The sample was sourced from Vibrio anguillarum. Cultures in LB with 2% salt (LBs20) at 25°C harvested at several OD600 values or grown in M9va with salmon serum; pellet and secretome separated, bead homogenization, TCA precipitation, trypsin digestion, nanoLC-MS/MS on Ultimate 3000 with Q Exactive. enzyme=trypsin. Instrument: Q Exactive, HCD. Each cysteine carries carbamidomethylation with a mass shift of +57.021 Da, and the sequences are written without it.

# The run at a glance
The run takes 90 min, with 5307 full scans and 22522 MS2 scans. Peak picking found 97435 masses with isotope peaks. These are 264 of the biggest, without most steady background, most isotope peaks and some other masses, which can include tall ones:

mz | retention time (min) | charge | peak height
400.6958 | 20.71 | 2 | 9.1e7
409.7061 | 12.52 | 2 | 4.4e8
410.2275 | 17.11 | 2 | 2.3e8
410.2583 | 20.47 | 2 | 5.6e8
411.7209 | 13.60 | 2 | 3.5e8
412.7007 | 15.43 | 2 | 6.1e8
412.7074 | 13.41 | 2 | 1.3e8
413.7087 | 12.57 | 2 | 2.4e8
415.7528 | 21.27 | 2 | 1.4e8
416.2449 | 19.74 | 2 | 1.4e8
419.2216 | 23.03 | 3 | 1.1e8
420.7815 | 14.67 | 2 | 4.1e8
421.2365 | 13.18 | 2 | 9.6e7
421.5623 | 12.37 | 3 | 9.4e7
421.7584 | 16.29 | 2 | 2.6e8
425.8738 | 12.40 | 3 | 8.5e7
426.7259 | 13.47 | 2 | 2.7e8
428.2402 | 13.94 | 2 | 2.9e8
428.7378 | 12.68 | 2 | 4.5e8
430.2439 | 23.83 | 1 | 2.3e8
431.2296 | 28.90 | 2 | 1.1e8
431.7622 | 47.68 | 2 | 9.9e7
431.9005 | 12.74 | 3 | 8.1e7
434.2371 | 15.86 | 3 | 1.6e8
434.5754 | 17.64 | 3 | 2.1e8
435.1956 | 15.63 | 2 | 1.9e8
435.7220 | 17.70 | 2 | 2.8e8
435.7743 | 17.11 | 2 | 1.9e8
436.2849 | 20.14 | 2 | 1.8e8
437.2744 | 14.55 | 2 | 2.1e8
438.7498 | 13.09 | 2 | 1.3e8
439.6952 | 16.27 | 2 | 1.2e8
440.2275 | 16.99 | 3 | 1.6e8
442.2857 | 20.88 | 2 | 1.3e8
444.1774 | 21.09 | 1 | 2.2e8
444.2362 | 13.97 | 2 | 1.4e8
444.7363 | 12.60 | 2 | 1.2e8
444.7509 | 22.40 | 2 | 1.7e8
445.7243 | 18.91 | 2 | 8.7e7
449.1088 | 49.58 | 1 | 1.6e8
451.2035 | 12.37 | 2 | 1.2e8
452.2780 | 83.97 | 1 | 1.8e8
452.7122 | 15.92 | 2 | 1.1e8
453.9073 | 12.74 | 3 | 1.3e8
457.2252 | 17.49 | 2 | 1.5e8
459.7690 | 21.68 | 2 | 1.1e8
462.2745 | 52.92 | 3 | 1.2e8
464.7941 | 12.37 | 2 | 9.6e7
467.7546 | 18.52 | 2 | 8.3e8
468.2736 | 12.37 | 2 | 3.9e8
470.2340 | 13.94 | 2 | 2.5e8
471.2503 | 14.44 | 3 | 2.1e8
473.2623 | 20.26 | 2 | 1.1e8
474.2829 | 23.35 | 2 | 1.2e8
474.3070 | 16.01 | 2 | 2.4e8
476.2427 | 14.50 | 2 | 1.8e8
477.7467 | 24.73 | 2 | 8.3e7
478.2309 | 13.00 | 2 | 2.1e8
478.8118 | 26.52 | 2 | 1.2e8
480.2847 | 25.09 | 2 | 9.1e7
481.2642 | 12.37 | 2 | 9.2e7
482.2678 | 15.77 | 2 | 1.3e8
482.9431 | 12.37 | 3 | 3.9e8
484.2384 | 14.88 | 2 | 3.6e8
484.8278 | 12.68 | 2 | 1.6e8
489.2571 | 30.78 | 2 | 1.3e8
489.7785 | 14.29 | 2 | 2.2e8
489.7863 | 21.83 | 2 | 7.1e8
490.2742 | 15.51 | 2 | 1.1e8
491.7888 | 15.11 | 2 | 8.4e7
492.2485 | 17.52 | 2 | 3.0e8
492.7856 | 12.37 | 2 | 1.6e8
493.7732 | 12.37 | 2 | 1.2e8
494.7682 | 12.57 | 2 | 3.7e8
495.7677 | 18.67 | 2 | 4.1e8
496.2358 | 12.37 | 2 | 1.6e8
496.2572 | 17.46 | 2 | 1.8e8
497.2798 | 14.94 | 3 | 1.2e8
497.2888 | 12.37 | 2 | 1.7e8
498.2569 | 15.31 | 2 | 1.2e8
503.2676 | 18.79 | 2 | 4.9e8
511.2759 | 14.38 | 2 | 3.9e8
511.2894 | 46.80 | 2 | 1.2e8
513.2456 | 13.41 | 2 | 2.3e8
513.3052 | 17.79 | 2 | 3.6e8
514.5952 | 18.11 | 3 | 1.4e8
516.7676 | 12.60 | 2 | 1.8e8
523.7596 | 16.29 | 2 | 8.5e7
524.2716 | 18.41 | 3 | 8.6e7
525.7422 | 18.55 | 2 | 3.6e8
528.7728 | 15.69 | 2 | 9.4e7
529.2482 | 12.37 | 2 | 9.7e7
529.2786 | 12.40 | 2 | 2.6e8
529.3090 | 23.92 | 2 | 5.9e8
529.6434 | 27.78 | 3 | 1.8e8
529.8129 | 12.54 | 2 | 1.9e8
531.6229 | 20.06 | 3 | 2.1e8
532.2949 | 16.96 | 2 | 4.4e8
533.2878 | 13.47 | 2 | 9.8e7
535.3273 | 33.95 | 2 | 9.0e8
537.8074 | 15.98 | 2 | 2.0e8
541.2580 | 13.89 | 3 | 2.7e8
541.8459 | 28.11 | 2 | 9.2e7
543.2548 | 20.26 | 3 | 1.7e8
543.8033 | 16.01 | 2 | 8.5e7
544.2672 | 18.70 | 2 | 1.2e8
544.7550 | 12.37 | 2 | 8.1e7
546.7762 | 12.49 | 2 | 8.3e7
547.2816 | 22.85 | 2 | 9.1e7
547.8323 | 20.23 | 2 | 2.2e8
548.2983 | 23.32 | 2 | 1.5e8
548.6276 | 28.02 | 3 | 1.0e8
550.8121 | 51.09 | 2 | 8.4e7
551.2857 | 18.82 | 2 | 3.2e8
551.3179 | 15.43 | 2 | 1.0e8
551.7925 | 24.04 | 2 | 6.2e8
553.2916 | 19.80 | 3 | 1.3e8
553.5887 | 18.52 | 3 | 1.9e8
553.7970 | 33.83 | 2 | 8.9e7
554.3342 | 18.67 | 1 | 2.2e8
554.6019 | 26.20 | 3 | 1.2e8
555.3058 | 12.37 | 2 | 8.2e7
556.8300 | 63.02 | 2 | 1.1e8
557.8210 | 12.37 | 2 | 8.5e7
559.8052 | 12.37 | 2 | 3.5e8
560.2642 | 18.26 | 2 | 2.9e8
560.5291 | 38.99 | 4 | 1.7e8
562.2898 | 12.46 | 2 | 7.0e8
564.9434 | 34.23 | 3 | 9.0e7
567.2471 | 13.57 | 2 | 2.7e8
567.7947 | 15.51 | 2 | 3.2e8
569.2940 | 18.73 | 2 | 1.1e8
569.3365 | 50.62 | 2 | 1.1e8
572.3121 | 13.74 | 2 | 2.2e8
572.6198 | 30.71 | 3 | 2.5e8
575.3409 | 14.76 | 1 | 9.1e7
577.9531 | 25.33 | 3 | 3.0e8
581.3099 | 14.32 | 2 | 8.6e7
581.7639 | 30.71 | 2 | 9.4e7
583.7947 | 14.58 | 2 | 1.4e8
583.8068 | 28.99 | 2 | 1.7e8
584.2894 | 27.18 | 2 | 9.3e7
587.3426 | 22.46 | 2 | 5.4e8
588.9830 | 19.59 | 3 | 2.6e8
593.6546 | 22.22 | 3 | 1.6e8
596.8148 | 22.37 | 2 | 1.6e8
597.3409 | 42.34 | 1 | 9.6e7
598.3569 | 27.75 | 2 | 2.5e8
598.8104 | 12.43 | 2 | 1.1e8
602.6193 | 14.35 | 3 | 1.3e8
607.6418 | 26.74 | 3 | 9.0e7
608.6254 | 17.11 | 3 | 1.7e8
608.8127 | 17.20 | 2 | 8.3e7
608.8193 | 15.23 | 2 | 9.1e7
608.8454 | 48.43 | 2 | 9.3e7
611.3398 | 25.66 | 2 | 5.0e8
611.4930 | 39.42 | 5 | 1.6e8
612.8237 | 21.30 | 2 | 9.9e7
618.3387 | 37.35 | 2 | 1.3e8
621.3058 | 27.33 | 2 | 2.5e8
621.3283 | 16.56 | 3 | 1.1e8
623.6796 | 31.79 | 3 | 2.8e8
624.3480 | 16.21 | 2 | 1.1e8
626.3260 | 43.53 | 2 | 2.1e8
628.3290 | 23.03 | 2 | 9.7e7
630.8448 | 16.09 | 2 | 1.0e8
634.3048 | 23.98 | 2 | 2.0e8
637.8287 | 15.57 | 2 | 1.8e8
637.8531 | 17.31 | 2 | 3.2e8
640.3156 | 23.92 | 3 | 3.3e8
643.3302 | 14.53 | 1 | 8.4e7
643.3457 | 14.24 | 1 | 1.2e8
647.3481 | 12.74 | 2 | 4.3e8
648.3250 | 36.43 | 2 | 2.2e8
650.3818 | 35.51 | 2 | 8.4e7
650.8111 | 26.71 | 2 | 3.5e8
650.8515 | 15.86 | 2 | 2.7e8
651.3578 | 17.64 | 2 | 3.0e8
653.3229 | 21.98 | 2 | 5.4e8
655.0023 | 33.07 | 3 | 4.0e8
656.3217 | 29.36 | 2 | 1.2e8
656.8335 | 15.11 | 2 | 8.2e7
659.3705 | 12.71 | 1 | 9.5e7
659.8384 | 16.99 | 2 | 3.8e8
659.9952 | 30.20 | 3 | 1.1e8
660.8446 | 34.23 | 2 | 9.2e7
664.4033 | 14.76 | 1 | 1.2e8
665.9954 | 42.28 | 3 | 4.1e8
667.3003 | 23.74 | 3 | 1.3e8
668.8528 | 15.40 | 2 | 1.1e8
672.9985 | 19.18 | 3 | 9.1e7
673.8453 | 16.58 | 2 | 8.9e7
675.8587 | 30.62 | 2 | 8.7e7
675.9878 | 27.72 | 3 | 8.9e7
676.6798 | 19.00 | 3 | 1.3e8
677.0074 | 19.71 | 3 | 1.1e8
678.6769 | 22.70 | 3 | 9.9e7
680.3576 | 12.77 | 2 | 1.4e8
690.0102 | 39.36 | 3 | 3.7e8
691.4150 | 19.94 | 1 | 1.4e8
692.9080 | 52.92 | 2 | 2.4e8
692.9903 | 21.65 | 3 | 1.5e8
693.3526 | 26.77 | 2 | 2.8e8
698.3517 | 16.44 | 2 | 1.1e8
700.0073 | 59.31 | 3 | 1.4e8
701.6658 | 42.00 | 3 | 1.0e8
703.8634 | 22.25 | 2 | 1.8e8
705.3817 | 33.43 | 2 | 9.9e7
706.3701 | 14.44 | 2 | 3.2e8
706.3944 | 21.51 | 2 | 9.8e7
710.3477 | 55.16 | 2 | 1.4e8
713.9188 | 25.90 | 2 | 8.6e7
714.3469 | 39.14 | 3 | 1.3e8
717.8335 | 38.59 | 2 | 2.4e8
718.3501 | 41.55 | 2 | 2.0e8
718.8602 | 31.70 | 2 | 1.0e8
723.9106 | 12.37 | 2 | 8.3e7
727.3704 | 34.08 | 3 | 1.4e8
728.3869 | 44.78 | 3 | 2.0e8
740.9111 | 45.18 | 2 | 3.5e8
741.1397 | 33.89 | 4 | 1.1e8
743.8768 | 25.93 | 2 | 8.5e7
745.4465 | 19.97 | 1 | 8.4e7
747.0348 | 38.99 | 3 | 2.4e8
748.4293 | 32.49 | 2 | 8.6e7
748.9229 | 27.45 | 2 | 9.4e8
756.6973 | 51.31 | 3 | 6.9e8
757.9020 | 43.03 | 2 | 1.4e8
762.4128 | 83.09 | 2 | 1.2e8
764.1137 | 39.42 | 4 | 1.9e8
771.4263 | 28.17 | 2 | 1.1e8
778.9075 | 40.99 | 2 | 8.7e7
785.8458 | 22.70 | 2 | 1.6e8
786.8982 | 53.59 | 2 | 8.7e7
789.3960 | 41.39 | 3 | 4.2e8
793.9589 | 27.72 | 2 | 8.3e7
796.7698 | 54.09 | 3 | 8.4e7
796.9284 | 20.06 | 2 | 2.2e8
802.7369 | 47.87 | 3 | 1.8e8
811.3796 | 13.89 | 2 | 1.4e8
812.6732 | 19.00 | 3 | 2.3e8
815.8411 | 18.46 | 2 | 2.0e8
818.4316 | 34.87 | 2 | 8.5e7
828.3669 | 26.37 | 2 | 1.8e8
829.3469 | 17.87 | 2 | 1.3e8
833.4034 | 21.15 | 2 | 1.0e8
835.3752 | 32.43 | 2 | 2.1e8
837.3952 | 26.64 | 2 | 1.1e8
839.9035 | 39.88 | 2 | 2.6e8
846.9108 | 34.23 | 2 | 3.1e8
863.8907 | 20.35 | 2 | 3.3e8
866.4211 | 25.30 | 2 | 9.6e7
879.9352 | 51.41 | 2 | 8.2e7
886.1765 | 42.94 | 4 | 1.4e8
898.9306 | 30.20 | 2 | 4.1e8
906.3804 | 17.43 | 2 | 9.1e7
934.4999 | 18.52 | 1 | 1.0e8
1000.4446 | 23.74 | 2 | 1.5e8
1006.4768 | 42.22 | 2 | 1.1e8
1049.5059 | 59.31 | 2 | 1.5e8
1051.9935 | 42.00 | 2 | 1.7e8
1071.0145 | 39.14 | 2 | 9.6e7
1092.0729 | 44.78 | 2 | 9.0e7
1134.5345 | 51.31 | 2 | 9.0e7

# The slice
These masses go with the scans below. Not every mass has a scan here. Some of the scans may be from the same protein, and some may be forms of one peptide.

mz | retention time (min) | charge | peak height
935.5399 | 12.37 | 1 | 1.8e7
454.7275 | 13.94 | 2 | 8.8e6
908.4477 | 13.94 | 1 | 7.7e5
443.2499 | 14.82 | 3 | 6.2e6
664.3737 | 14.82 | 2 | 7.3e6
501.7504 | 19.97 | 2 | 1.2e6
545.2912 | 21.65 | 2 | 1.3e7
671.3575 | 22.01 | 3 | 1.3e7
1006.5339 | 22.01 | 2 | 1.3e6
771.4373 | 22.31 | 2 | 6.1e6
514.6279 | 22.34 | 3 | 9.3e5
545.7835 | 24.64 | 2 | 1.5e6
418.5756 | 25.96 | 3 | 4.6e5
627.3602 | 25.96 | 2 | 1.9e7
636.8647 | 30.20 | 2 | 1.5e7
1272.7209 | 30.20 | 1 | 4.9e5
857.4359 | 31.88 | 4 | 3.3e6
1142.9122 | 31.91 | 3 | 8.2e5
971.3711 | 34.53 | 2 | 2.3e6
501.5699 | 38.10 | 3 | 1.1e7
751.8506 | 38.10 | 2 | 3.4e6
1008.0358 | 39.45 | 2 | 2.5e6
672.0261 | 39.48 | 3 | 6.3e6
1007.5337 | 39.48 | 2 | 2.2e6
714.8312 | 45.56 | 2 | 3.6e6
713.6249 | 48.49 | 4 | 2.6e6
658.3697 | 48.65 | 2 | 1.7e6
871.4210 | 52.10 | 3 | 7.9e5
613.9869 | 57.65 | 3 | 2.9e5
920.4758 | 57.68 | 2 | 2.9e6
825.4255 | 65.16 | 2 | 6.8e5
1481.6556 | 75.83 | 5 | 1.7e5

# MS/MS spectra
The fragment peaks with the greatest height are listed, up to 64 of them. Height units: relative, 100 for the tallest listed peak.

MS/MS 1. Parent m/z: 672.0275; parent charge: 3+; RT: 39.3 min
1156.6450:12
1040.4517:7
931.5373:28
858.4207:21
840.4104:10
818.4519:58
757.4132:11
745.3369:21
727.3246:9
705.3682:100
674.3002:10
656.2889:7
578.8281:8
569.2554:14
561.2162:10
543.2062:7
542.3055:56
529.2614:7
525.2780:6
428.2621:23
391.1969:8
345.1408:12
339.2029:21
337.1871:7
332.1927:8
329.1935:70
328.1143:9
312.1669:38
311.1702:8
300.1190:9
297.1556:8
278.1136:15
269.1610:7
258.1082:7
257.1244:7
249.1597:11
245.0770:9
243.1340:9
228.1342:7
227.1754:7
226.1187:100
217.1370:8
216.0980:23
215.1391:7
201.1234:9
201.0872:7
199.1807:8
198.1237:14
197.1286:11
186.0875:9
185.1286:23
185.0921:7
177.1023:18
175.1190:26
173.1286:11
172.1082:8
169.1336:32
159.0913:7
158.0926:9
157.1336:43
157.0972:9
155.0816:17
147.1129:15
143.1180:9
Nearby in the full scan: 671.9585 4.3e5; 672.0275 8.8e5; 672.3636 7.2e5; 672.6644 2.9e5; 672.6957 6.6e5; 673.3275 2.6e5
First choice: AISQETDIPQILYNVPGR - confident
Source protein: 4-hydroxy-tetrahydrodipicolinate synthase (dapA, A0A191W5I4)
Annotated peaks:
155.0816 → PG internal
157.1336 → a(2)
158.0926 → y(1)-NH3
169.1336 → VP-CO internal
173.1286 → IS-CO internal
175.1190 → y(1)
185.1286 → b(2)
197.1286 → VP internal
198.1237 → PQ-CO internal
199.1807 → IL-CO internal
201.1234 → IS internal
216.0980 → SQ internal
226.1187 → PQ internal
227.1754 → IL internal
258.1082 → QE internal
278.1136 → YN internal
311.1702 → NVP internal
312.1669 → y(3)-NH3
329.1935 → y(3)
339.2029 → IPQ internal
345.1408 → SQE internal
391.1969 → LYN internal
428.2621 → y(4)
525.2780 → y(5)-NH3
529.2614 → b(5)
542.3055 → y(5)
578.8281 → y(10) 2+
705.3682 → y(6)
727.3246 → b(7)-H2O
745.3369 → b(7)
818.4519 → y(7)
840.4104 → b(8)-H2O
858.4207 → b(8)
931.5373 → y(8)
1156.6450 → y(10)

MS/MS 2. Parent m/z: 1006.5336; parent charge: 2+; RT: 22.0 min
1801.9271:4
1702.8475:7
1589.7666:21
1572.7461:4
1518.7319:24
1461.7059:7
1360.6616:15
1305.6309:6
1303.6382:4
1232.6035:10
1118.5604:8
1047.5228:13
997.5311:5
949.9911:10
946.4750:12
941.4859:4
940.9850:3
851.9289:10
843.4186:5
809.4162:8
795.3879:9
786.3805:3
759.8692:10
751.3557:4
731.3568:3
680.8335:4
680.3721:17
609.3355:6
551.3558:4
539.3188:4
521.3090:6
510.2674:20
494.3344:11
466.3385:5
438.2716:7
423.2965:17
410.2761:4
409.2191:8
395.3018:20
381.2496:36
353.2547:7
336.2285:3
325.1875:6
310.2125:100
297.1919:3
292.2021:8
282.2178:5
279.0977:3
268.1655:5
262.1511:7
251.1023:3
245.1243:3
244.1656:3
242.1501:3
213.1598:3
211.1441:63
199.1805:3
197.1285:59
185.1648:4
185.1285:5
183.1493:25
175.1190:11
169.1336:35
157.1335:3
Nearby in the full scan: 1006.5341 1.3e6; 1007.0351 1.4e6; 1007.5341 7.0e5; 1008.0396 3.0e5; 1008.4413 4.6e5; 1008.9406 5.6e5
First choice: IPVIAGTGANATHEAVTFSR - confident
Source protein: 4-hydroxy-tetrahydrodipicolinate synthase (dapA, A0A191W5I4)
Annotated peaks:
157.1335 → IA-CO internal
169.1336 → PV-CO internal
175.1190 → y(1)
183.1493 → a(2)
185.1285 → IA internal
185.1648 → VI-CO internal
197.1285 → PV internal
211.1441 → b(2)
213.1598 → VI internal
242.1501 → IAG internal
245.1243 → y(2)-NH3
262.1511 → y(2)
282.2178 → a(3)
292.2021 → b(3)-H2O
310.2125 → b(3)
381.2496 → PVIA internal
395.3018 → a(4)
409.2191 → y(3)
423.2965 → b(4)
438.2716 → PVIAG internal
466.3385 → a(5)
494.3344 → b(5)
510.2674 → y(4)
539.3188 → PVIAGT internal
551.3558 → b(6)
609.3355 → y(5)
680.3721 → y(6)
680.8335 → y(13) 2+
731.3568 → y(14) 2+
751.3557 → y(15)-NH3 2+
759.8692 → y(15) 2+
786.3805 → y(16)-H2O 2+
795.3879 → y(16) 2+
809.4162 → y(7)
843.4186 → y(17)-NH3 2+
851.9289 → y(17) 2+
940.9850 → y(19)-H2O 2+
941.4859 → y(19)-H2O 2+ iso1
946.4750 → y(8)
949.9911 → y(19) 2+
997.5311 → precursor-H2O 2+
1047.5228 → y(9)
1118.5604 → y(10)
1232.6035 → y(11)
1303.6382 → y(12)
1360.6616 → y(13)
1461.7059 → y(14)
1518.7319 → y(15)
1572.7461 → y(16)-NH3
1589.7666 → y(16)
1702.8475 → y(17)
1801.9271 → y(18)

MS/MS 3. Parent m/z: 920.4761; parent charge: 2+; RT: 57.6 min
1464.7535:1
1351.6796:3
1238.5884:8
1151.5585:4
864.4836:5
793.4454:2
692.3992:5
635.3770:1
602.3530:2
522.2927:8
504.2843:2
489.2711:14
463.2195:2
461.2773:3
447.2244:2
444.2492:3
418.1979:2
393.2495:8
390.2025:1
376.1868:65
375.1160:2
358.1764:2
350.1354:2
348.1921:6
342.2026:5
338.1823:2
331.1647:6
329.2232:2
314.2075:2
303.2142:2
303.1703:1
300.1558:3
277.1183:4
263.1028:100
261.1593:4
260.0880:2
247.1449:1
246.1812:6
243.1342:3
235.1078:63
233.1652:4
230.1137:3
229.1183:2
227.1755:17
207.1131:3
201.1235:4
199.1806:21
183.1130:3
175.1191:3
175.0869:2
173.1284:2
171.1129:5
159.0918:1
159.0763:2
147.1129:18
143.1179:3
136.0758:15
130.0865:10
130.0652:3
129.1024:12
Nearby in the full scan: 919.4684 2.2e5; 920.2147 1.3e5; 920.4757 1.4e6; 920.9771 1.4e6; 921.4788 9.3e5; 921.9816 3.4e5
First choice: DFILLSGDDATGLEFVK - confident
Source protein: 4-hydroxy-tetrahydrodipicolinate synthase (dapA, A0A191W5I4)
Annotated peaks:
129.1024 → y(1)-H2O
130.0865 → y(1)-NH3
143.1179 → GL-CO internal
147.1129 → y(1)
159.0763 → TG internal
171.1129 → GL internal
173.1284 → LS-CO internal
183.1130 → LS-H2O internal
199.1806 → IL-CO internal
201.1235 → LS internal
227.1755 → IL internal
230.1137 → ATG internal
233.1652 → FI-CO internal
235.1078 → a(2)
243.1342 → LE internal
246.1812 → y(2)
247.1449 → FV internal
260.0880 → SGD internal
261.1593 → FI internal
263.1028 → b(2)
277.1183 → EF internal
300.1558 → GLE internal
314.2075 → LLS internal
348.1921 → a(3)
358.1764 → b(3)-H2O
375.1160 → SGDD internal
376.1868 → b(3)
390.2025 → LEF internal
393.2495 → y(3)
447.2244 → GLEF internal
461.2773 → a(4)
489.2711 → b(4)
504.2843 → y(4)-H2O
522.2927 → y(4)
602.3530 → b(5)
635.3770 → y(5)
692.3992 → y(6)
793.4454 → y(7)
864.4836 → y(8)
1151.5585 → y(11)
1238.5884 → y(12)
1351.6796 → y(13)
1464.7535 → y(14)

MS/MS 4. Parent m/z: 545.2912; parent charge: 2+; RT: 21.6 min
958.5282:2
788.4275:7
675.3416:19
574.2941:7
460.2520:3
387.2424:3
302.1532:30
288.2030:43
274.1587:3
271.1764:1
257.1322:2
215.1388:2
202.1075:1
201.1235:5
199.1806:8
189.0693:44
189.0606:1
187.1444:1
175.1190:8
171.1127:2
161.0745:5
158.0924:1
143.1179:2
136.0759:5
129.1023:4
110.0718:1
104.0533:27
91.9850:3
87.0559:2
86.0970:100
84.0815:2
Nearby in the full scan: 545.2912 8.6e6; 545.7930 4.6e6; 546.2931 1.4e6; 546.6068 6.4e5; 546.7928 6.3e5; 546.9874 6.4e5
First choice: MGLITNGDLR - confident
Source protein: 4-hydroxy-tetrahydrodipicolinate synthase (dapA, A0A191W5I4)
Annotated peaks:
86.0970 → imm L/I
87.0559 → imm N
104.0533 → imm M
143.1179 → GL-CO internal
158.0924 → y(1)-NH3
161.0745 → a(2)
171.1127 → GL internal
175.1190 → y(1)
187.1444 → IT-CO internal
189.0693 → b(2)
215.1388 → IT internal
271.1764 → y(2)-NH3
274.1587 → a(3)
288.2030 → y(2)
302.1532 → b(3)
460.2520 → y(4)
574.2941 → y(5)
675.3416 → y(6)
788.4275 → y(7)
958.5282 → y(9)

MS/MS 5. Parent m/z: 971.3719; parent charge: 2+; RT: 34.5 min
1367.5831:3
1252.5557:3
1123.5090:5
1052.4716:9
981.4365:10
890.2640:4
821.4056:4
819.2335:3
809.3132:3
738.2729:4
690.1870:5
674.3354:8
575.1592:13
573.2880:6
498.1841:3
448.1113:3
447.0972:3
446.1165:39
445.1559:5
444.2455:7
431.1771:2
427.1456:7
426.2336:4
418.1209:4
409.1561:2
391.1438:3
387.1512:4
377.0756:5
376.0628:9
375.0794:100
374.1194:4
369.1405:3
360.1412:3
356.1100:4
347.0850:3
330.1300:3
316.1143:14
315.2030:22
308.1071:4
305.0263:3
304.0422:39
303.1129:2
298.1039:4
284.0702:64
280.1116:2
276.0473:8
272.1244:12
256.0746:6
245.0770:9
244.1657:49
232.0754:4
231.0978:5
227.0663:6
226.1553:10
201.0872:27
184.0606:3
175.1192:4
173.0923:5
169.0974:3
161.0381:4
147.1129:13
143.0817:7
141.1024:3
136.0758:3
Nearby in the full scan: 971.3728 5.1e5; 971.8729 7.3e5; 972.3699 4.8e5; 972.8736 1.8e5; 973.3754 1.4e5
First choice: no peptide assigned

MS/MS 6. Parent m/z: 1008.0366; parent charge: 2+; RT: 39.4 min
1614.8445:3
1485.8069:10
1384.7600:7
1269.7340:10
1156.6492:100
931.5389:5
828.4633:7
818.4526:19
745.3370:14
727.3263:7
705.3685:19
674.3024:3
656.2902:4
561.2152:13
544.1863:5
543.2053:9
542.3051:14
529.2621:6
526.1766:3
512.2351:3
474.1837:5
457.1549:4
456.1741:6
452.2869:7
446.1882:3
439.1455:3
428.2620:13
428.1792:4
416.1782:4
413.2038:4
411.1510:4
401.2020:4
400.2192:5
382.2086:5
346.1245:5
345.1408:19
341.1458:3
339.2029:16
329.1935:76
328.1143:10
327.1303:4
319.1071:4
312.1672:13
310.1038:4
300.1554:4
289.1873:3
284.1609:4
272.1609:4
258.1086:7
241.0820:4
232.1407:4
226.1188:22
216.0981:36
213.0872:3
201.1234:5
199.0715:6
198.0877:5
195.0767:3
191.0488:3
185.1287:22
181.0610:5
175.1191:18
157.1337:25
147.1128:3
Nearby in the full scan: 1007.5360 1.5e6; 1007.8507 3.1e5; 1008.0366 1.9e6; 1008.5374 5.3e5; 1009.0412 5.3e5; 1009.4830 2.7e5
First choice: AISQETDIPQILYNVPGR picked at isotope +1 - confident
Source protein: 4-hydroxy-tetrahydrodipicolinate synthase (dapA, A0A191W5I4)
Annotated peaks:
157.1337 → a(2)
175.1191 → y(1)
185.1287 → b(2)
198.0877 → SQ-H2O internal
201.1234 → IS internal
216.0981 → SQ internal
226.1188 → PQ internal
232.1407 → y(2)
258.1086 → QE internal
272.1609 → b(3)
312.1672 → y(3)-NH3
327.1303 → SQE-H2O internal
328.1143 → ETD-H2O internal
329.1935 → y(3)
339.2029 → IPQ internal
345.1408 → SQE internal
346.1245 → ETD internal
382.2086 → b(4)-H2O
400.2192 → b(4)
428.2620 → y(4)
446.1882 → SQET internal
452.2869 → IPQI internal
474.1837 → QETD internal
512.2351 → b(5)-NH3
529.2621 → b(5)
542.3051 → y(5)
705.3685 → y(6)
727.3263 → b(7)-H2O
745.3370 → b(7)
818.4526 → y(7)
931.5389 → y(8)
1156.6492 → y(10)
1269.7340 → y(11)
1384.7600 → y(12)
1485.8069 → y(13)
1614.8445 → y(14)

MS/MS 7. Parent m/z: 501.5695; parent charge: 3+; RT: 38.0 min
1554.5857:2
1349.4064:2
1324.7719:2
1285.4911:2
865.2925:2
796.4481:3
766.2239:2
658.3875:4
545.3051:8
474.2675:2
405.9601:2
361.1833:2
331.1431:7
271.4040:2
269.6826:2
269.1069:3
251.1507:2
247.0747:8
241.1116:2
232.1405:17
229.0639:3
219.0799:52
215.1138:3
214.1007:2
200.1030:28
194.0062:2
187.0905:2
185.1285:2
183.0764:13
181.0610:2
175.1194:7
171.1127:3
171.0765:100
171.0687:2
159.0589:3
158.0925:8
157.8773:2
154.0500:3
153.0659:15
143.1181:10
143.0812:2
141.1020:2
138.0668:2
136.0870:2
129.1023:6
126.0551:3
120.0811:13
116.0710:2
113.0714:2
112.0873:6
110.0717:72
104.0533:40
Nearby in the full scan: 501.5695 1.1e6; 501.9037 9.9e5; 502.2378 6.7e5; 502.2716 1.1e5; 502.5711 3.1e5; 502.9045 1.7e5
First choice: DMAQMMHLALEGR - probable
Source protein: 4-hydroxy-tetrahydrodipicolinate synthase (dapA, A0A191W5I4)
Annotated peaks:
104.0533 → imm M
110.0717 → imm H
112.0873 → imm R-NH3
158.0925 → y(1)-NH3
175.1194 → y(1)
185.1285 → LA internal
200.1030 → AQ internal
215.1138 → y(2)-NH3
219.0799 → a(2)
229.0639 → b(2)-H2O
232.1405 → y(2)
241.1116 → MH-CO internal
247.0747 → b(2)
251.1507 → HL internal
269.1069 → MH internal
331.1431 → MAQ internal
361.1833 → y(3)
474.2675 → y(4)
545.3051 → y(5)
658.3875 → y(6)

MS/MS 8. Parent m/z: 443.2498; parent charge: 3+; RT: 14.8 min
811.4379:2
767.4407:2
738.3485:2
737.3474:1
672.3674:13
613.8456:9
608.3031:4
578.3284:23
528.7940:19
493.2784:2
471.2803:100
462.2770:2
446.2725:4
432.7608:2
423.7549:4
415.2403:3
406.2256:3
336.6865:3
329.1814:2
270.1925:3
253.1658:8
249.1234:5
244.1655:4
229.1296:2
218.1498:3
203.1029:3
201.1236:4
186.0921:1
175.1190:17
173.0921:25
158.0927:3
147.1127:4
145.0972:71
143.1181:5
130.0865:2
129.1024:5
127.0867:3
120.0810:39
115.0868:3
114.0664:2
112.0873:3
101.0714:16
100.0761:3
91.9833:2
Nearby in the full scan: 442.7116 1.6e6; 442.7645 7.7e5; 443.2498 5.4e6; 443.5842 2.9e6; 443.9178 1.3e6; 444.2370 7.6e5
First choice: TAVDLRPETVAR - confident
Source protein: 4-hydroxy-tetrahydrodipicolinate synthase (dapA, A0A191W5I4)
Annotated peaks:
112.0873 → imm R-NH3
145.0972 → a(2)
158.0927 → y(1)-NH3
173.0921 → b(2)
175.1190 → y(1)
201.1236 → TV internal
229.1296 → y(2)-NH3
244.1655 → a(3)
270.1925 → LR internal
336.6865 → y(6) 2+
406.2256 → y(7)-NH3 2+
446.2725 → y(4)
462.2770 → y(8)-H2O 2+
471.2803 → y(8) 2+
528.7940 → y(9) 2+
578.3284 → y(10) 2+
613.8456 → y(11) 2+
672.3674 → y(6)
811.4379 → y(7)-NH3

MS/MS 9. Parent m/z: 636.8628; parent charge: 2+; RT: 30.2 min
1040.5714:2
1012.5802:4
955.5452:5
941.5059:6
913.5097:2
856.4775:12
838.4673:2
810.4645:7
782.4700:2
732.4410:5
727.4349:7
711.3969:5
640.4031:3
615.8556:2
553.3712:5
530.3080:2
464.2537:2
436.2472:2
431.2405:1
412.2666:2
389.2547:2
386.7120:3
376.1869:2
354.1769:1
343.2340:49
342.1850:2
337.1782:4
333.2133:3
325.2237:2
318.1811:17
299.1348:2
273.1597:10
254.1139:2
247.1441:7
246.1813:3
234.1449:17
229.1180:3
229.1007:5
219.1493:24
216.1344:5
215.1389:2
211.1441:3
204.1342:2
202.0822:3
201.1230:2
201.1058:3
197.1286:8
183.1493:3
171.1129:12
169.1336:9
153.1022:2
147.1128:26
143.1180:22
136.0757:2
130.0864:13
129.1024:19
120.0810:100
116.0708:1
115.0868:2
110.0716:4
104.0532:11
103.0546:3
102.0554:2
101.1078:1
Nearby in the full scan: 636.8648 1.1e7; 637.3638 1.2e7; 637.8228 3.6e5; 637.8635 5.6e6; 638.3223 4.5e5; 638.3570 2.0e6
First choice: GLFVESSPIPVK - confident
Source protein: 4-hydroxy-tetrahydrodipicolinate synthase (dapA, A0A191W5I4)
Annotated peaks:
101.1078 → imm K
102.0554 → imm E
120.0810 → imm F
129.1024 → y(1)-H2O
130.0864 → y(1)-NH3
143.1180 → a(2)
147.1128 → y(1)
153.1022 → b(2)-H2O
169.1336 → PV-CO internal
171.1129 → b(2)
183.1493 → PI-CO internal
197.1286 → PV internal
201.1230 → VE-CO internal
211.1441 → PI internal
219.1493 → FV-CO internal
229.1180 → VE internal
246.1813 → y(2)
247.1441 → FV internal
318.1811 → b(3)
325.2237 → y(3)-H2O
343.2340 → y(3)
376.1869 → FVE internal
553.3712 → y(5)
640.4031 → y(6)
727.4349 → y(7)
838.4673 → y(8)-H2O
856.4775 → y(8)
955.5452 → y(9)

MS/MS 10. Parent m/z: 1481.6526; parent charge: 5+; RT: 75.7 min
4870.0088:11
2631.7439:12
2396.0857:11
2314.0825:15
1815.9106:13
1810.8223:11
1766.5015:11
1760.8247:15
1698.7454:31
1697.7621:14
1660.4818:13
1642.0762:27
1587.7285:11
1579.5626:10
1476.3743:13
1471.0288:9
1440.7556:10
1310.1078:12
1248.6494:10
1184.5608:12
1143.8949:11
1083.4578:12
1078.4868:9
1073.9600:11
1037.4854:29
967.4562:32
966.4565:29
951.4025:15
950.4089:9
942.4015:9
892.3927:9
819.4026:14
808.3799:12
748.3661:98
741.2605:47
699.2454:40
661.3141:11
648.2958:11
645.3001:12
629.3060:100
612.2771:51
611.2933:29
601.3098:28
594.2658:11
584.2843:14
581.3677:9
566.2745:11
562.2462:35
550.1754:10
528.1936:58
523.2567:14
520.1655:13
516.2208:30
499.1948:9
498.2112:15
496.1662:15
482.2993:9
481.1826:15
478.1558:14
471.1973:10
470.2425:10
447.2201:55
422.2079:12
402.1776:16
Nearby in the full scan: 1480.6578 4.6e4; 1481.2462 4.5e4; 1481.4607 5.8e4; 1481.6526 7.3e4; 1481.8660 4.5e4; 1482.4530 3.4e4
First choice: unidentified

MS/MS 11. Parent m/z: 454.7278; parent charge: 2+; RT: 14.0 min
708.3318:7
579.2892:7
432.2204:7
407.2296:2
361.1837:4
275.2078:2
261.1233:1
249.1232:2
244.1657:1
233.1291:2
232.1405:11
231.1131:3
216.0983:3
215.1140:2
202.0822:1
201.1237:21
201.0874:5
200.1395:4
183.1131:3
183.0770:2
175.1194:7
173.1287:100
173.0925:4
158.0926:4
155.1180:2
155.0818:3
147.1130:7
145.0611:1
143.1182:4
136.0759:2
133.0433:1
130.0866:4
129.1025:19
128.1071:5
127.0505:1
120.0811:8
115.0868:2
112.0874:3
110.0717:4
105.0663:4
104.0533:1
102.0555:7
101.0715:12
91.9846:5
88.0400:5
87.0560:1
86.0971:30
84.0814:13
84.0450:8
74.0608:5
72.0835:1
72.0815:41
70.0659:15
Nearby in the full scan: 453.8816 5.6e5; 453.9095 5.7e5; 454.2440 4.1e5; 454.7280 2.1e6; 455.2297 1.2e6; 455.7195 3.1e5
First choice: TVEFAEGR - confident
Source protein: 4-hydroxy-tetrahydrodipicolinate synthase (dapA, A0A191W5I4)
Annotated peaks:
72.0815 → imm V
74.0608 → a(1)
84.0450 → imm E-H2O
102.0555 → imm E
112.0874 → imm R-NH3
120.0811 → imm F
158.0926 → y(1)-NH3
173.0925 → AE-CO internal
173.1287 → a(2)
175.1194 → y(1)
183.0770 → AE-H2O internal
183.1131 → b(2)-H2O
201.0874 → AE internal
201.1237 → b(2)
215.1140 → y(2)-NH3
232.1405 → y(2)
361.1837 → y(3)
432.2204 → y(4)
579.2892 → y(5)
708.3318 → y(6)

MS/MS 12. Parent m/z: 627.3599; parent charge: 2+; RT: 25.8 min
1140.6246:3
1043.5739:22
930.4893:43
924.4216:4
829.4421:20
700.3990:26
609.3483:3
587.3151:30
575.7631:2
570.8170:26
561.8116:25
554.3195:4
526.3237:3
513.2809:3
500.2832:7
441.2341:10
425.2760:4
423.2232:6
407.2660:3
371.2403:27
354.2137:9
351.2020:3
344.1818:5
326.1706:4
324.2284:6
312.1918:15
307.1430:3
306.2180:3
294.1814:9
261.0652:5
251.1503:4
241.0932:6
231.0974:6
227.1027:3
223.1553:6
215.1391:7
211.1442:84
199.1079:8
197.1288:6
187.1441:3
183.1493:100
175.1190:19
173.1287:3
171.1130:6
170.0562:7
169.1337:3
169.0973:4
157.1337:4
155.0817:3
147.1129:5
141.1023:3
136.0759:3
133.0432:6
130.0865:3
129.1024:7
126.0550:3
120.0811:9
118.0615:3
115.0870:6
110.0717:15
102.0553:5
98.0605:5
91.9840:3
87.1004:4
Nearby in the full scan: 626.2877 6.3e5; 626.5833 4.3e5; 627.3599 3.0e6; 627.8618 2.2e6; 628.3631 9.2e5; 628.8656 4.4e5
First choice: LPLTELSEPVR - confident
Source protein: 4-hydroxy-tetrahydrodipicolinate synthase (dapA, A0A191W5I4)
Annotated peaks:
102.0553 → imm E
169.1337 → PV-CO internal
175.1190 → y(1)
183.1493 → a(2)
187.1441 → LT-CO internal
197.1288 → PV internal
199.1079 → EP-CO internal
211.1442 → b(2)
215.1391 → LT internal
227.1027 → EP internal
231.0974 → TE internal
294.1814 → PLT-H2O internal
306.2180 → b(3)-H2O
312.1918 → PLT internal
324.2284 → b(3)
326.1706 → EPV internal
344.1818 → LTE internal
354.2137 → y(3)-NH3
371.2403 → y(3)
407.2660 → b(4)-H2O
425.2760 → b(4)
441.2341 → PLTE internal
500.2832 → y(4)
513.2809 → y(9)-H2O 2+
526.3237 → a(5)
554.3195 → b(5)
561.8116 → y(10)-H2O 2+
570.8170 → y(10) 2+
587.3151 → y(5)
700.3990 → y(6)
829.4421 → y(7)
930.4893 → y(8)
1043.5739 → y(9)
1140.6246 → y(10)

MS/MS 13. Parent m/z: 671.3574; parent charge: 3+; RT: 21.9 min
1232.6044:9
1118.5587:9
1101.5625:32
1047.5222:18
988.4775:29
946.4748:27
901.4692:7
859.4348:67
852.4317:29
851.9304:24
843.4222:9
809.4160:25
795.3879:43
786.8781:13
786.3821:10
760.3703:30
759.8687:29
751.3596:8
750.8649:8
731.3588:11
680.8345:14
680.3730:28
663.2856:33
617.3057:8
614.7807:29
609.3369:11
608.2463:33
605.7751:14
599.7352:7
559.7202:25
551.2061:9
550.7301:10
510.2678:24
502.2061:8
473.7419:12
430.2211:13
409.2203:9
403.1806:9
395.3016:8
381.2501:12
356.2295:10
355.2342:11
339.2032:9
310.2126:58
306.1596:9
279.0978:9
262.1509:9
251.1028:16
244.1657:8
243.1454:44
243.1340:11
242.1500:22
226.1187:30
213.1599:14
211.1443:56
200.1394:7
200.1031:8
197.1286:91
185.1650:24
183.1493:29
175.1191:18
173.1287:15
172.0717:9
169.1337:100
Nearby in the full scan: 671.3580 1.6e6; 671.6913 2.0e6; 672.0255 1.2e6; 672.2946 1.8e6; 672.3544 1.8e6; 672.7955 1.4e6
Same neutral mass as scan 2, in a different charge state and at about the same time. Recurring here: that scan's y(9), y(10), y(11), y(13) 2+, y(14) 2+, y(15) 2+, y(16) 2+ and y(17) 2+.
First choice: IPVIAGTGANATHEAVTFSR - confident
Source protein: 4-hydroxy-tetrahydrodipicolinate synthase (dapA, A0A191W5I4)
Annotated peaks:
175.1191 → y(1)
183.1493 → a(2)
211.1443 → b(2)
242.1500 → IAG internal
262.1509 → y(2)
310.2126 → b(3)
381.2501 → PVIA internal
409.2203 → y(3)
473.7419 → y(8) 2+
510.2678 → y(4)
609.3369 → y(5)
680.3730 → y(6)
680.8345 → y(13) 2+
731.3588 → y(14) 2+
750.8649 → y(15)-H2O 2+
751.3596 → y(15)-NH3 2+
759.8687 → y(15) 2+
760.3703 → y(15) 2+ iso1
786.3821 → y(16)-H2O 2+
786.8781 → y(16)-NH3 2+
795.3879 → y(16) 2+
809.4160 → y(7)
843.4222 → y(17)-NH3 2+
851.9304 → y(17) 2+
852.4317 → y(17) 2+ iso1
901.4692 → y(18) 2+
946.4748 → y(8)
1047.5222 → y(9)
1118.5587 → y(10)
1232.6044 → y(11)

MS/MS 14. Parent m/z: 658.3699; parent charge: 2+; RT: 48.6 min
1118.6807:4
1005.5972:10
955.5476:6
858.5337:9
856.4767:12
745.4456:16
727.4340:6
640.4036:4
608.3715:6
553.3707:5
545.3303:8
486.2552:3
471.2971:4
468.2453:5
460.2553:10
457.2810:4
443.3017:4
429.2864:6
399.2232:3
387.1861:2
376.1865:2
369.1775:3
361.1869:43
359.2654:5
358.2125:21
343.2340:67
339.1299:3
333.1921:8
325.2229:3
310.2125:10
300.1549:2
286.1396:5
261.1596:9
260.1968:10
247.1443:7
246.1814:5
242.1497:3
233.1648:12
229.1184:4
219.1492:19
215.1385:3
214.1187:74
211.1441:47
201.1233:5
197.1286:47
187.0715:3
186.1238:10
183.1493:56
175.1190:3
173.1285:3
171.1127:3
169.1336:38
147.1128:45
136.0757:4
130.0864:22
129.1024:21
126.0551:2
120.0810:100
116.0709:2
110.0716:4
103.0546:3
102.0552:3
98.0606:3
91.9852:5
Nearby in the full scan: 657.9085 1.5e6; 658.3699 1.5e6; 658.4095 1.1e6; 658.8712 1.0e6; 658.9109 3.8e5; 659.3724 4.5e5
Relative to scan 9, this peptide measures about 43.01 Da heavier. Recurring here: scan 9's y(1), y(2), y(3), y(5), y(6), y(7), y(8) and y(9). Moved by the same mass: scan 9's b(3) to 361.1869.
First choice: (carb)-GLFVESSPIPVK - probable
Source protein: 4-hydroxy-tetrahydrodipicolinate synthase (dapA, A0A191W5I4)
Annotated peaks:
102.0552 → imm E
120.0810 → imm F
129.1024 → y(1)-H2O
130.0864 → y(1)-NH3
147.1128 → y(1)
169.1336 → PV-CO internal
183.1493 → PI-CO internal
186.1238 → a(2)
197.1286 → PV internal
201.1233 → VE-CO internal
211.1441 → PI internal
214.1187 → b(2)
219.1492 → FV-CO internal
229.1184 → VE internal
233.1648 → LF-CO internal
246.1814 → y(2)
247.1443 → FV internal
261.1596 → LF internal
310.2125 → IPV internal
325.2229 → y(3)-H2O
333.1921 → a(3)
343.2340 → y(3)
361.1869 → b(3)
376.1865 → FVE internal
460.2553 → b(4)
553.3707 → y(5)
640.4036 → y(6)
727.4340 → y(7)
856.4767 → y(8)
955.5476 → y(9)

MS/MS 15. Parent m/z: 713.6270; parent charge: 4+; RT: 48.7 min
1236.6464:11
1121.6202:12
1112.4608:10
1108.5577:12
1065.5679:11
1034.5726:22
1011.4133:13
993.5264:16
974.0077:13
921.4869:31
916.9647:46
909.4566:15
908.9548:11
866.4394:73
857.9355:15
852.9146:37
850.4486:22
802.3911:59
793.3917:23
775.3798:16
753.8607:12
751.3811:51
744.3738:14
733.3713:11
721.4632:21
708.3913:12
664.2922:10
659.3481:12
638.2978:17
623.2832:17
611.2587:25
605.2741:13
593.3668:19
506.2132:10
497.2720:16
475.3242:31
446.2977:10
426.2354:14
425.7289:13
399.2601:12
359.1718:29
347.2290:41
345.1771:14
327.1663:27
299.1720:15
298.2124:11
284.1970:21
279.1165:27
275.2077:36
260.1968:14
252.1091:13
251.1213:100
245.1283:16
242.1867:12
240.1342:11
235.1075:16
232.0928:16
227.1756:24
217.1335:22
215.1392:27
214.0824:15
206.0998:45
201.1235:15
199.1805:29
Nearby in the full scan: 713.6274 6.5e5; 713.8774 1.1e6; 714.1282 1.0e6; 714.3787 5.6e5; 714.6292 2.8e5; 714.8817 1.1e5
First choice: MFSGSIVALITPFNHDGEVDFVSLKK - probable
Source protein: 4-hydroxy-tetrahydrodipicolinate synthase (dapA, A0A191W5I4)
Annotated peaks:
214.0824 → SGS-H2O internal
232.0928 → SGS internal
251.1213 → a(2)
275.2077 → y(2)
279.1165 → b(2)
284.1970 → IVA internal
298.2124 → ALI internal
345.1771 → SGSI internal
359.1718 → PFN internal
399.2601 → ALIT internal
475.3242 → y(4)
605.2741 → b(6)-H2O
611.2587 → PFNHD internal
623.2832 → b(6)
721.4632 → y(6)
744.3738 → y(13) 2+
775.3798 → b(8)-H2O
793.3917 → b(8)
866.4394 → y(15) 2+
916.9647 → y(16) 2+
1065.5679 → y(19) 2+
1121.6202 → y(10)
1236.6464 → y(11)

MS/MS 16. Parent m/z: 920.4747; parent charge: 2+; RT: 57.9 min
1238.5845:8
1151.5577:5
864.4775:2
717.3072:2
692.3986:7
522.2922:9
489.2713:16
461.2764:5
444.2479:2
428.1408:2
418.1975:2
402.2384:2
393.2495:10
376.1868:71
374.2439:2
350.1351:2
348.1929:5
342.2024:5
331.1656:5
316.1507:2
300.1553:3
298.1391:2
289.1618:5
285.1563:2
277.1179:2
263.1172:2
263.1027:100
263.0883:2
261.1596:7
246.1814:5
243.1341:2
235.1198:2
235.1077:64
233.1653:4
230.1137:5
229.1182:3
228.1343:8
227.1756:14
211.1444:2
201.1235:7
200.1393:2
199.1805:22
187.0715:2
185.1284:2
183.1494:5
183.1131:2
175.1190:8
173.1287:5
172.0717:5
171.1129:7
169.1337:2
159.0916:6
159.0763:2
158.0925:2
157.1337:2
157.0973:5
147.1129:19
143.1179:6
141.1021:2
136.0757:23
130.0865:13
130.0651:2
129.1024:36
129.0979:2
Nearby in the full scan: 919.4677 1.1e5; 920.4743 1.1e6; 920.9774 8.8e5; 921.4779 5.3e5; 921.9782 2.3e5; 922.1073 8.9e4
The same precursor as scan 3 and at about the same time. Shared peaks include scan 3's y(1), y(2), y(3), y(4), y(6), y(8), y(11) and y(12).
First choice: DFILLSGDDATGLEFVK - confident
Source protein: 4-hydroxy-tetrahydrodipicolinate synthase (dapA, A0A191W5I4)
Annotated peaks:
129.1024 → y(1)-H2O
130.0865 → y(1)-NH3
143.1179 → GL-CO internal
147.1129 → y(1)
159.0763 → TG internal
171.1129 → GL internal
173.1287 → LS-CO internal
183.1131 → LS-H2O internal
187.0715 → DA internal
199.1805 → IL-CO internal
201.1235 → LS internal
227.1756 → IL internal
230.1137 → ATG internal
233.1653 → FI-CO internal
235.1077 → a(2)
243.1341 → LE internal
246.1814 → y(2)
261.1596 → FI internal
263.1027 → b(2)
277.1179 → EF internal
300.1553 → GLE internal
348.1929 → a(3)
374.2439 → FIL internal
376.1868 → b(3)
393.2495 → y(3)
461.2764 → a(4)
489.2713 → b(4)
522.2922 → y(4)
692.3986 → y(6)
864.4775 → y(8)
1151.5577 → y(11)
1238.5845 → y(12)

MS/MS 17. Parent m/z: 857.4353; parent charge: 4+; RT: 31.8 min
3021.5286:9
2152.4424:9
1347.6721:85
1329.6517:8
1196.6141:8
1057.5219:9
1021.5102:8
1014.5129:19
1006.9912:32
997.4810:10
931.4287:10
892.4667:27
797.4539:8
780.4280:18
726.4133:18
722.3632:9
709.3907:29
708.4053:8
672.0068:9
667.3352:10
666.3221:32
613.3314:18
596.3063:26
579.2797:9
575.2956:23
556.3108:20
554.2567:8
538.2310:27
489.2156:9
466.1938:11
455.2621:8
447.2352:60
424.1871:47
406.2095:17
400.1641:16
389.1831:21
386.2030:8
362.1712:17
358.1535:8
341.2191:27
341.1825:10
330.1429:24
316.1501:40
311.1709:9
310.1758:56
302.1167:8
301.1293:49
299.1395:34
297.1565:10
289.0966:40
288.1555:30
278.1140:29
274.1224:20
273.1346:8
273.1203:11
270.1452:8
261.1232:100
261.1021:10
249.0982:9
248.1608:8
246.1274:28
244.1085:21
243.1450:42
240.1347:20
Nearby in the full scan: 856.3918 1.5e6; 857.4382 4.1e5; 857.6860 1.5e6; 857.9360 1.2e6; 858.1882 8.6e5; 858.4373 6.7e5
First choice: LLNNTGIAGCLSVTPYYNKPTQEGLFQHYK - confident
Source protein: 4-hydroxy-tetrahydrodipicolinate synthase (dapA, A0A191W5I4)
Annotated peaks:
243.1450 → NK internal
246.1274 → CL-CO internal
261.1232 → PY internal
270.1452 → SVT-H2O internal
273.1203 → NTG internal
273.1346 → HY-CO internal
274.1224 → CL internal
278.1140 → YN internal
288.1555 → SVT internal
289.0966 → AGC internal
301.1293 → HY internal
310.1758 → y(2)
330.1429 → NNT internal
341.2191 → b(3)
362.1712 → TPY internal
386.2030 → NTGI internal
406.2095 → YNK internal
424.1871 → PYY internal
447.2352 → y(3)
455.2621 → b(4)
538.2310 → PYYN internal
556.3108 → b(5)
575.2956 → y(4)
596.3063 → b(6)-NH3
613.3314 → b(6)
666.3221 → PYYNK internal
708.4053 → b(7)-H2O
709.3907 → b(7)-NH3
722.3632 → y(5)
726.4133 → b(7)
780.4280 → b(8)-NH3
797.4539 → b(8)
892.4667 → y(7)
997.4810 → b(10)-NH3
1006.9912 → y(16) 2+
1014.5129 → b(10)
1021.5102 → y(8)
1057.5219 → y(17) 2+
1196.6141 → b(12)-H2O
1329.6517 → y(11)-H2O
1347.6721 → y(11)

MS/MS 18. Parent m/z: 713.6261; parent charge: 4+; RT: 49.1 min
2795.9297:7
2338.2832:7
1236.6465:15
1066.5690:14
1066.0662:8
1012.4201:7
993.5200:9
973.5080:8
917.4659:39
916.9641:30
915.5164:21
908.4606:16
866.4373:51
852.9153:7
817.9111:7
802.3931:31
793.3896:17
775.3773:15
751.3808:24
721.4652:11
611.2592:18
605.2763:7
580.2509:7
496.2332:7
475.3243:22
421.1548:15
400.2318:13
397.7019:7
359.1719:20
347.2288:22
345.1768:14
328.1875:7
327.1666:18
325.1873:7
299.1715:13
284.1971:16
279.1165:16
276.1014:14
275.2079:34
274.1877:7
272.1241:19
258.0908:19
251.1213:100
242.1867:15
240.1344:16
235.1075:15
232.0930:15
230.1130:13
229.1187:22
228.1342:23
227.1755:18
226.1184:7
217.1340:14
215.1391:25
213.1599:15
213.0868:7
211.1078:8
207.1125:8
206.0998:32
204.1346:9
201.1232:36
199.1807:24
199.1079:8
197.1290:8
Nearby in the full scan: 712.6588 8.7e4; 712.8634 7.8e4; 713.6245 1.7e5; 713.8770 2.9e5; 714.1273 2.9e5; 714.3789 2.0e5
The same precursor as scan 15 and at about the same time. Shared peaks include scan 15's b(2), b(8), y(2), y(4), y(6), y(11), y(15) 2+ and y(16) 2+.
First choice: MFSGSIVALITPFNHDGEVDFVSLKK - probable
Source protein: 4-hydroxy-tetrahydrodipicolinate synthase (dapA, A0A191W5I4)
Annotated peaks:
232.0930 → SGS internal
251.1213 → a(2)
275.2079 → y(2)
279.1165 → b(2)
284.1971 → IVA internal
345.1768 → SGSI internal
359.1719 → PFN internal
475.3243 → y(4)
496.2332 → PFNH internal
605.2763 → b(6)-H2O
611.2592 → PFNHD internal
721.4652 → y(6)
775.3773 → b(8)-H2O
793.3896 → b(8)
817.9111 → y(14) 2+
866.4373 → y(15) 2+
916.9641 → y(16) 2+
917.4659 → y(16) 2+ iso1
973.5080 → y(17) 2+
1236.6465 → y(11)

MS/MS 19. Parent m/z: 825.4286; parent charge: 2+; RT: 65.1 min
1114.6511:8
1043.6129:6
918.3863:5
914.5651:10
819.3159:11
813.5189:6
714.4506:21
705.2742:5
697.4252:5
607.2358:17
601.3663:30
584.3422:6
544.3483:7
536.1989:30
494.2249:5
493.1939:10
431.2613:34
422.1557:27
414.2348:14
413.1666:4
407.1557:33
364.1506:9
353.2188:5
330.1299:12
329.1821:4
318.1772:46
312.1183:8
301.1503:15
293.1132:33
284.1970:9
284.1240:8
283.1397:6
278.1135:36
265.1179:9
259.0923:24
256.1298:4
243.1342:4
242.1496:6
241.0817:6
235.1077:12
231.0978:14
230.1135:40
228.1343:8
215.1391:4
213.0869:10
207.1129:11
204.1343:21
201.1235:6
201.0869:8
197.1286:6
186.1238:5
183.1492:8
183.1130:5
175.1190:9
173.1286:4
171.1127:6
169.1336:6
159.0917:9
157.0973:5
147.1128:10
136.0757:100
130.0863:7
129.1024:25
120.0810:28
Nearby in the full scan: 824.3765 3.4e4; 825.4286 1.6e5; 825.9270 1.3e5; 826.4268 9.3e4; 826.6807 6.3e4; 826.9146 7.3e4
First choice: no reliable match

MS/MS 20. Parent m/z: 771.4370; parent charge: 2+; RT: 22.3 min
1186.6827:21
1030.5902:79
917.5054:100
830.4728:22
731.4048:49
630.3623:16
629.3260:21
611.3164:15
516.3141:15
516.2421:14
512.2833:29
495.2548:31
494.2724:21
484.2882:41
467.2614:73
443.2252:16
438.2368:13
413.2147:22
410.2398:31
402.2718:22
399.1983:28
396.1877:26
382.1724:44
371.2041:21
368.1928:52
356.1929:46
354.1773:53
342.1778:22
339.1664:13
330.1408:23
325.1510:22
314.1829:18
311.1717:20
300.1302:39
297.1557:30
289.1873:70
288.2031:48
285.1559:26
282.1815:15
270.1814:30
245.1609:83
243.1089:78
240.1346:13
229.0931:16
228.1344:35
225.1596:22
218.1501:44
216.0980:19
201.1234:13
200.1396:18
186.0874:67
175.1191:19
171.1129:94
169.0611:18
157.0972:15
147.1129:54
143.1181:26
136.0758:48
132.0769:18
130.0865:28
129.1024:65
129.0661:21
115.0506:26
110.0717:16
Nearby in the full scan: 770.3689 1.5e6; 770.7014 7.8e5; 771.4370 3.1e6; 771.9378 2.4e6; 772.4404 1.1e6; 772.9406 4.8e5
First choice: LGGQGVISVTNNIAAK - confident
Source protein: 4-hydroxy-tetrahydrodipicolinate synthase (dapA, A0A191W5I4)
Annotated peaks:
115.0506 → GG internal
129.1024 → y(1)-H2O
130.0865 → y(1)-NH3
143.1181 → a(2)
147.1129 → y(1)
157.0972 → GV internal
171.1129 → b(2)
186.0874 → GQ internal
200.1396 → a(3)
201.1234 → y(2)-NH3
216.0980 → TN internal
218.1501 → y(2)
228.1344 → b(3)
229.0931 → NN internal
243.1089 → GGQ internal
270.1814 → GVI internal
285.1559 → QGV internal
289.1873 → y(3)
300.1302 → GGQG internal
330.1408 → TNN internal
339.1664 → b(4)-NH3
342.1778 → NNI internal
356.1929 → b(4)
396.1877 → b(5)-NH3
402.2718 → y(4)
413.2147 → b(5)
443.2252 → TNNI internal
484.2882 → a(6)
494.2724 → b(6)-H2O
495.2548 → b(6)-NH3
512.2833 → b(6)
516.3141 → y(5)
630.3623 → y(6)
731.4048 → y(7)
830.4728 → y(8)
917.5054 → y(9)
1030.5902 → y(10)
1186.6827 → y(12)

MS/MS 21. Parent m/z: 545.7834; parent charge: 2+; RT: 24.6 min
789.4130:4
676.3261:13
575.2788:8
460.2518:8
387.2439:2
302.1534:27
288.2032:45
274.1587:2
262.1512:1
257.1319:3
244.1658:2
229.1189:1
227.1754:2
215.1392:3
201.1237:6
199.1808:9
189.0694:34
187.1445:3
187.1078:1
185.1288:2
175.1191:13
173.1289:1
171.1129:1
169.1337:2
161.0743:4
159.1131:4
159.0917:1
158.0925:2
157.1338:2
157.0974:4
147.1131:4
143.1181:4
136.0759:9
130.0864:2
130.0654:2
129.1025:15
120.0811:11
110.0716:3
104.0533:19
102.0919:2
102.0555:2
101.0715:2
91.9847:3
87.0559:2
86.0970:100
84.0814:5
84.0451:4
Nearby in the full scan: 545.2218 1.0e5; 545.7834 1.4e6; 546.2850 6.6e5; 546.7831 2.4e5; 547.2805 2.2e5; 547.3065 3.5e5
Compared with scan 4, the neutral mass is about 0.98 Da heavier. Recurring here: scan 4's b(2), b(3), y(1), y(2) and y(4). Moved by the same mass: that scan's y(5) to 575.2788, y(6) to 676.3261, y(7) to 789.4130.
First choice: MGLITN(deam)GDLR - confident
Source protein: 4-hydroxy-tetrahydrodipicolinate synthase (dapA, A0A191W5I4)
Annotated peaks:
86.0970 → imm L/I
104.0533 → imm M
143.1181 → GL-CO internal
158.0925 → y(1)-NH3
161.0743 → a(2)
171.1129 → GL internal
175.1191 → y(1)
187.1445 → IT-CO internal
189.0694 → b(2)
199.1808 → LI-CO internal
201.1237 → DL-CO internal
215.1392 → IT internal
227.1754 → LI internal
229.1189 → DL internal
274.1587 → a(3)
288.2032 → y(2)
302.1534 → b(3)
460.2518 → y(4)
575.2788 → y(5)
676.3261 → y(6)
789.4130 → y(7)

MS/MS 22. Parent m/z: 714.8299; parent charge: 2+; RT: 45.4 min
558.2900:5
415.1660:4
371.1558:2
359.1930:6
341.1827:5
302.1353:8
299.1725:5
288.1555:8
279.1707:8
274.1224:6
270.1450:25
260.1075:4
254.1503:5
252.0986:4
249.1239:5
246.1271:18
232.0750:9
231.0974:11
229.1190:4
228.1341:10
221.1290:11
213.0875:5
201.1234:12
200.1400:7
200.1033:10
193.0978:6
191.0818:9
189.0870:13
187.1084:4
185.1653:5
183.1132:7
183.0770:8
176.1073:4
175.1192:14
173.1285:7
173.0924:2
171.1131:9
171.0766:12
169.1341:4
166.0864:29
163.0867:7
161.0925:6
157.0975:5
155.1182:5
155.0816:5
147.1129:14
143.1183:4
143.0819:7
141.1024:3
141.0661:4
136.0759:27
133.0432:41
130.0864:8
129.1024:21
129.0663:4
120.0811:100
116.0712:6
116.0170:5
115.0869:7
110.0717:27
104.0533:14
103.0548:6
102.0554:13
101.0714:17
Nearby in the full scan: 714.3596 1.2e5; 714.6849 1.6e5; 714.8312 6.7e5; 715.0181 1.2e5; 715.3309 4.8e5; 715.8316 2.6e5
First choice: STVAQAMTEACIF - likely
Source protein: 4-hydroxy-tetrahydrodipicolinate synthase (dapA, A0A191W5I4), if the peptide is right
Annotated peaks:
101.0714 → imm Q
102.0554 → imm E
104.0533 → imm M
120.0811 → imm F
133.0432 → imm C(cam)
161.0925 → a(2)
166.0864 → y(1)
171.0766 → b(2)-H2O
189.0870 → b(2)
270.1450 → b(3)-H2O
279.1707 → y(2)
288.1555 → b(3)
299.1725 → VAQ internal
302.1353 → TEA internal
341.1827 → b(4)-H2O
359.1930 → b(4)
558.2900 → b(6)

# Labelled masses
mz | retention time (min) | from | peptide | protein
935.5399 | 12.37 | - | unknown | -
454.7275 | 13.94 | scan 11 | TVEFAEGR | dapA
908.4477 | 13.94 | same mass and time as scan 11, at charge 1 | TVEFAEGR | dapA
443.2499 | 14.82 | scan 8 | TAVDLRPETVAR | dapA
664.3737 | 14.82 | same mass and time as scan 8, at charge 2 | TAVDLRPETVAR | dapA
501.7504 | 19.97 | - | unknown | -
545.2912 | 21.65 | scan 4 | MGLITNGDLR | dapA
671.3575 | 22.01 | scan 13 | IPVIAGTGANATHEAVTFSR | dapA
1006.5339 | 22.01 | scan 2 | IPVIAGTGANATHEAVTFSR | dapA
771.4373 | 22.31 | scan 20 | LGGQGVISVTNNIAAK | dapA
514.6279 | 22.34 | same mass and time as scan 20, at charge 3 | LGGQGVISVTNNIAAK | dapA
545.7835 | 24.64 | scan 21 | MGLITN(deam)GDLR | dapA
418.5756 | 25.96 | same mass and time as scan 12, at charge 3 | LPLTELSEPVR | dapA
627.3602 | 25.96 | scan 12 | LPLTELSEPVR | dapA
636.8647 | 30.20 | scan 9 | GLFVESSPIPVK | dapA
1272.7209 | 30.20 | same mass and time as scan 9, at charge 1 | GLFVESSPIPVK | dapA
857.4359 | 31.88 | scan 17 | LLNNTGIAGCLSVTPYYNKPTQEGLFQHYK | dapA
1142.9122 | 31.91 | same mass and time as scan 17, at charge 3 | LLNNTGIAGCLSVTPYYNKPTQEGLFQHYK | dapA
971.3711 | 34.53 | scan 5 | unknown | -
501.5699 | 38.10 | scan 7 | DMAQMMHLALEGR | dapA
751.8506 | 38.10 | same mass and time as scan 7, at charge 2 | DMAQMMHLALEGR | dapA
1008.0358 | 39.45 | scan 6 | AISQETDIPQILYNVPGR picked at isotope +1 | dapA
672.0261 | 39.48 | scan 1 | AISQETDIPQILYNVPGR | dapA
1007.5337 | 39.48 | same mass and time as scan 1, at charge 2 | AISQETDIPQILYNVPGR | dapA
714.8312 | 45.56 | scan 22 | STVAQAMTEACIF (uncertain) | dapA, if the peptide is right
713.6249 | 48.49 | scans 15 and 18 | MFSGSIVALITPFNHDGEVDFVSLKK | dapA
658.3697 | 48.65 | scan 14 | (carb)-GLFVESSPIPVK | dapA
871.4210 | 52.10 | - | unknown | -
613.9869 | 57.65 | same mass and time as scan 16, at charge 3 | DFILLSGDDATGLEFVK | dapA
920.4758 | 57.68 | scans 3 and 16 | DFILLSGDDATGLEFVK | dapA
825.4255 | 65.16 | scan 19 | unknown | -
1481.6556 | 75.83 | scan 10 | unknown | -

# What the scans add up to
- Scans 1, 2, 3, 4, 6, 7, 8, 9, 11, 12, 13, 14, 15, 16, 17, 18, 20 and 21: 12 peptides of 4-hydroxy-tetrahydrodipicolinate synthase (dapA, A0A191W5I4). These scans cover residues 1-26, 63-150, 180-225, 242-253 and 259-279 of its 292 residues. Scan 22 may belong here too.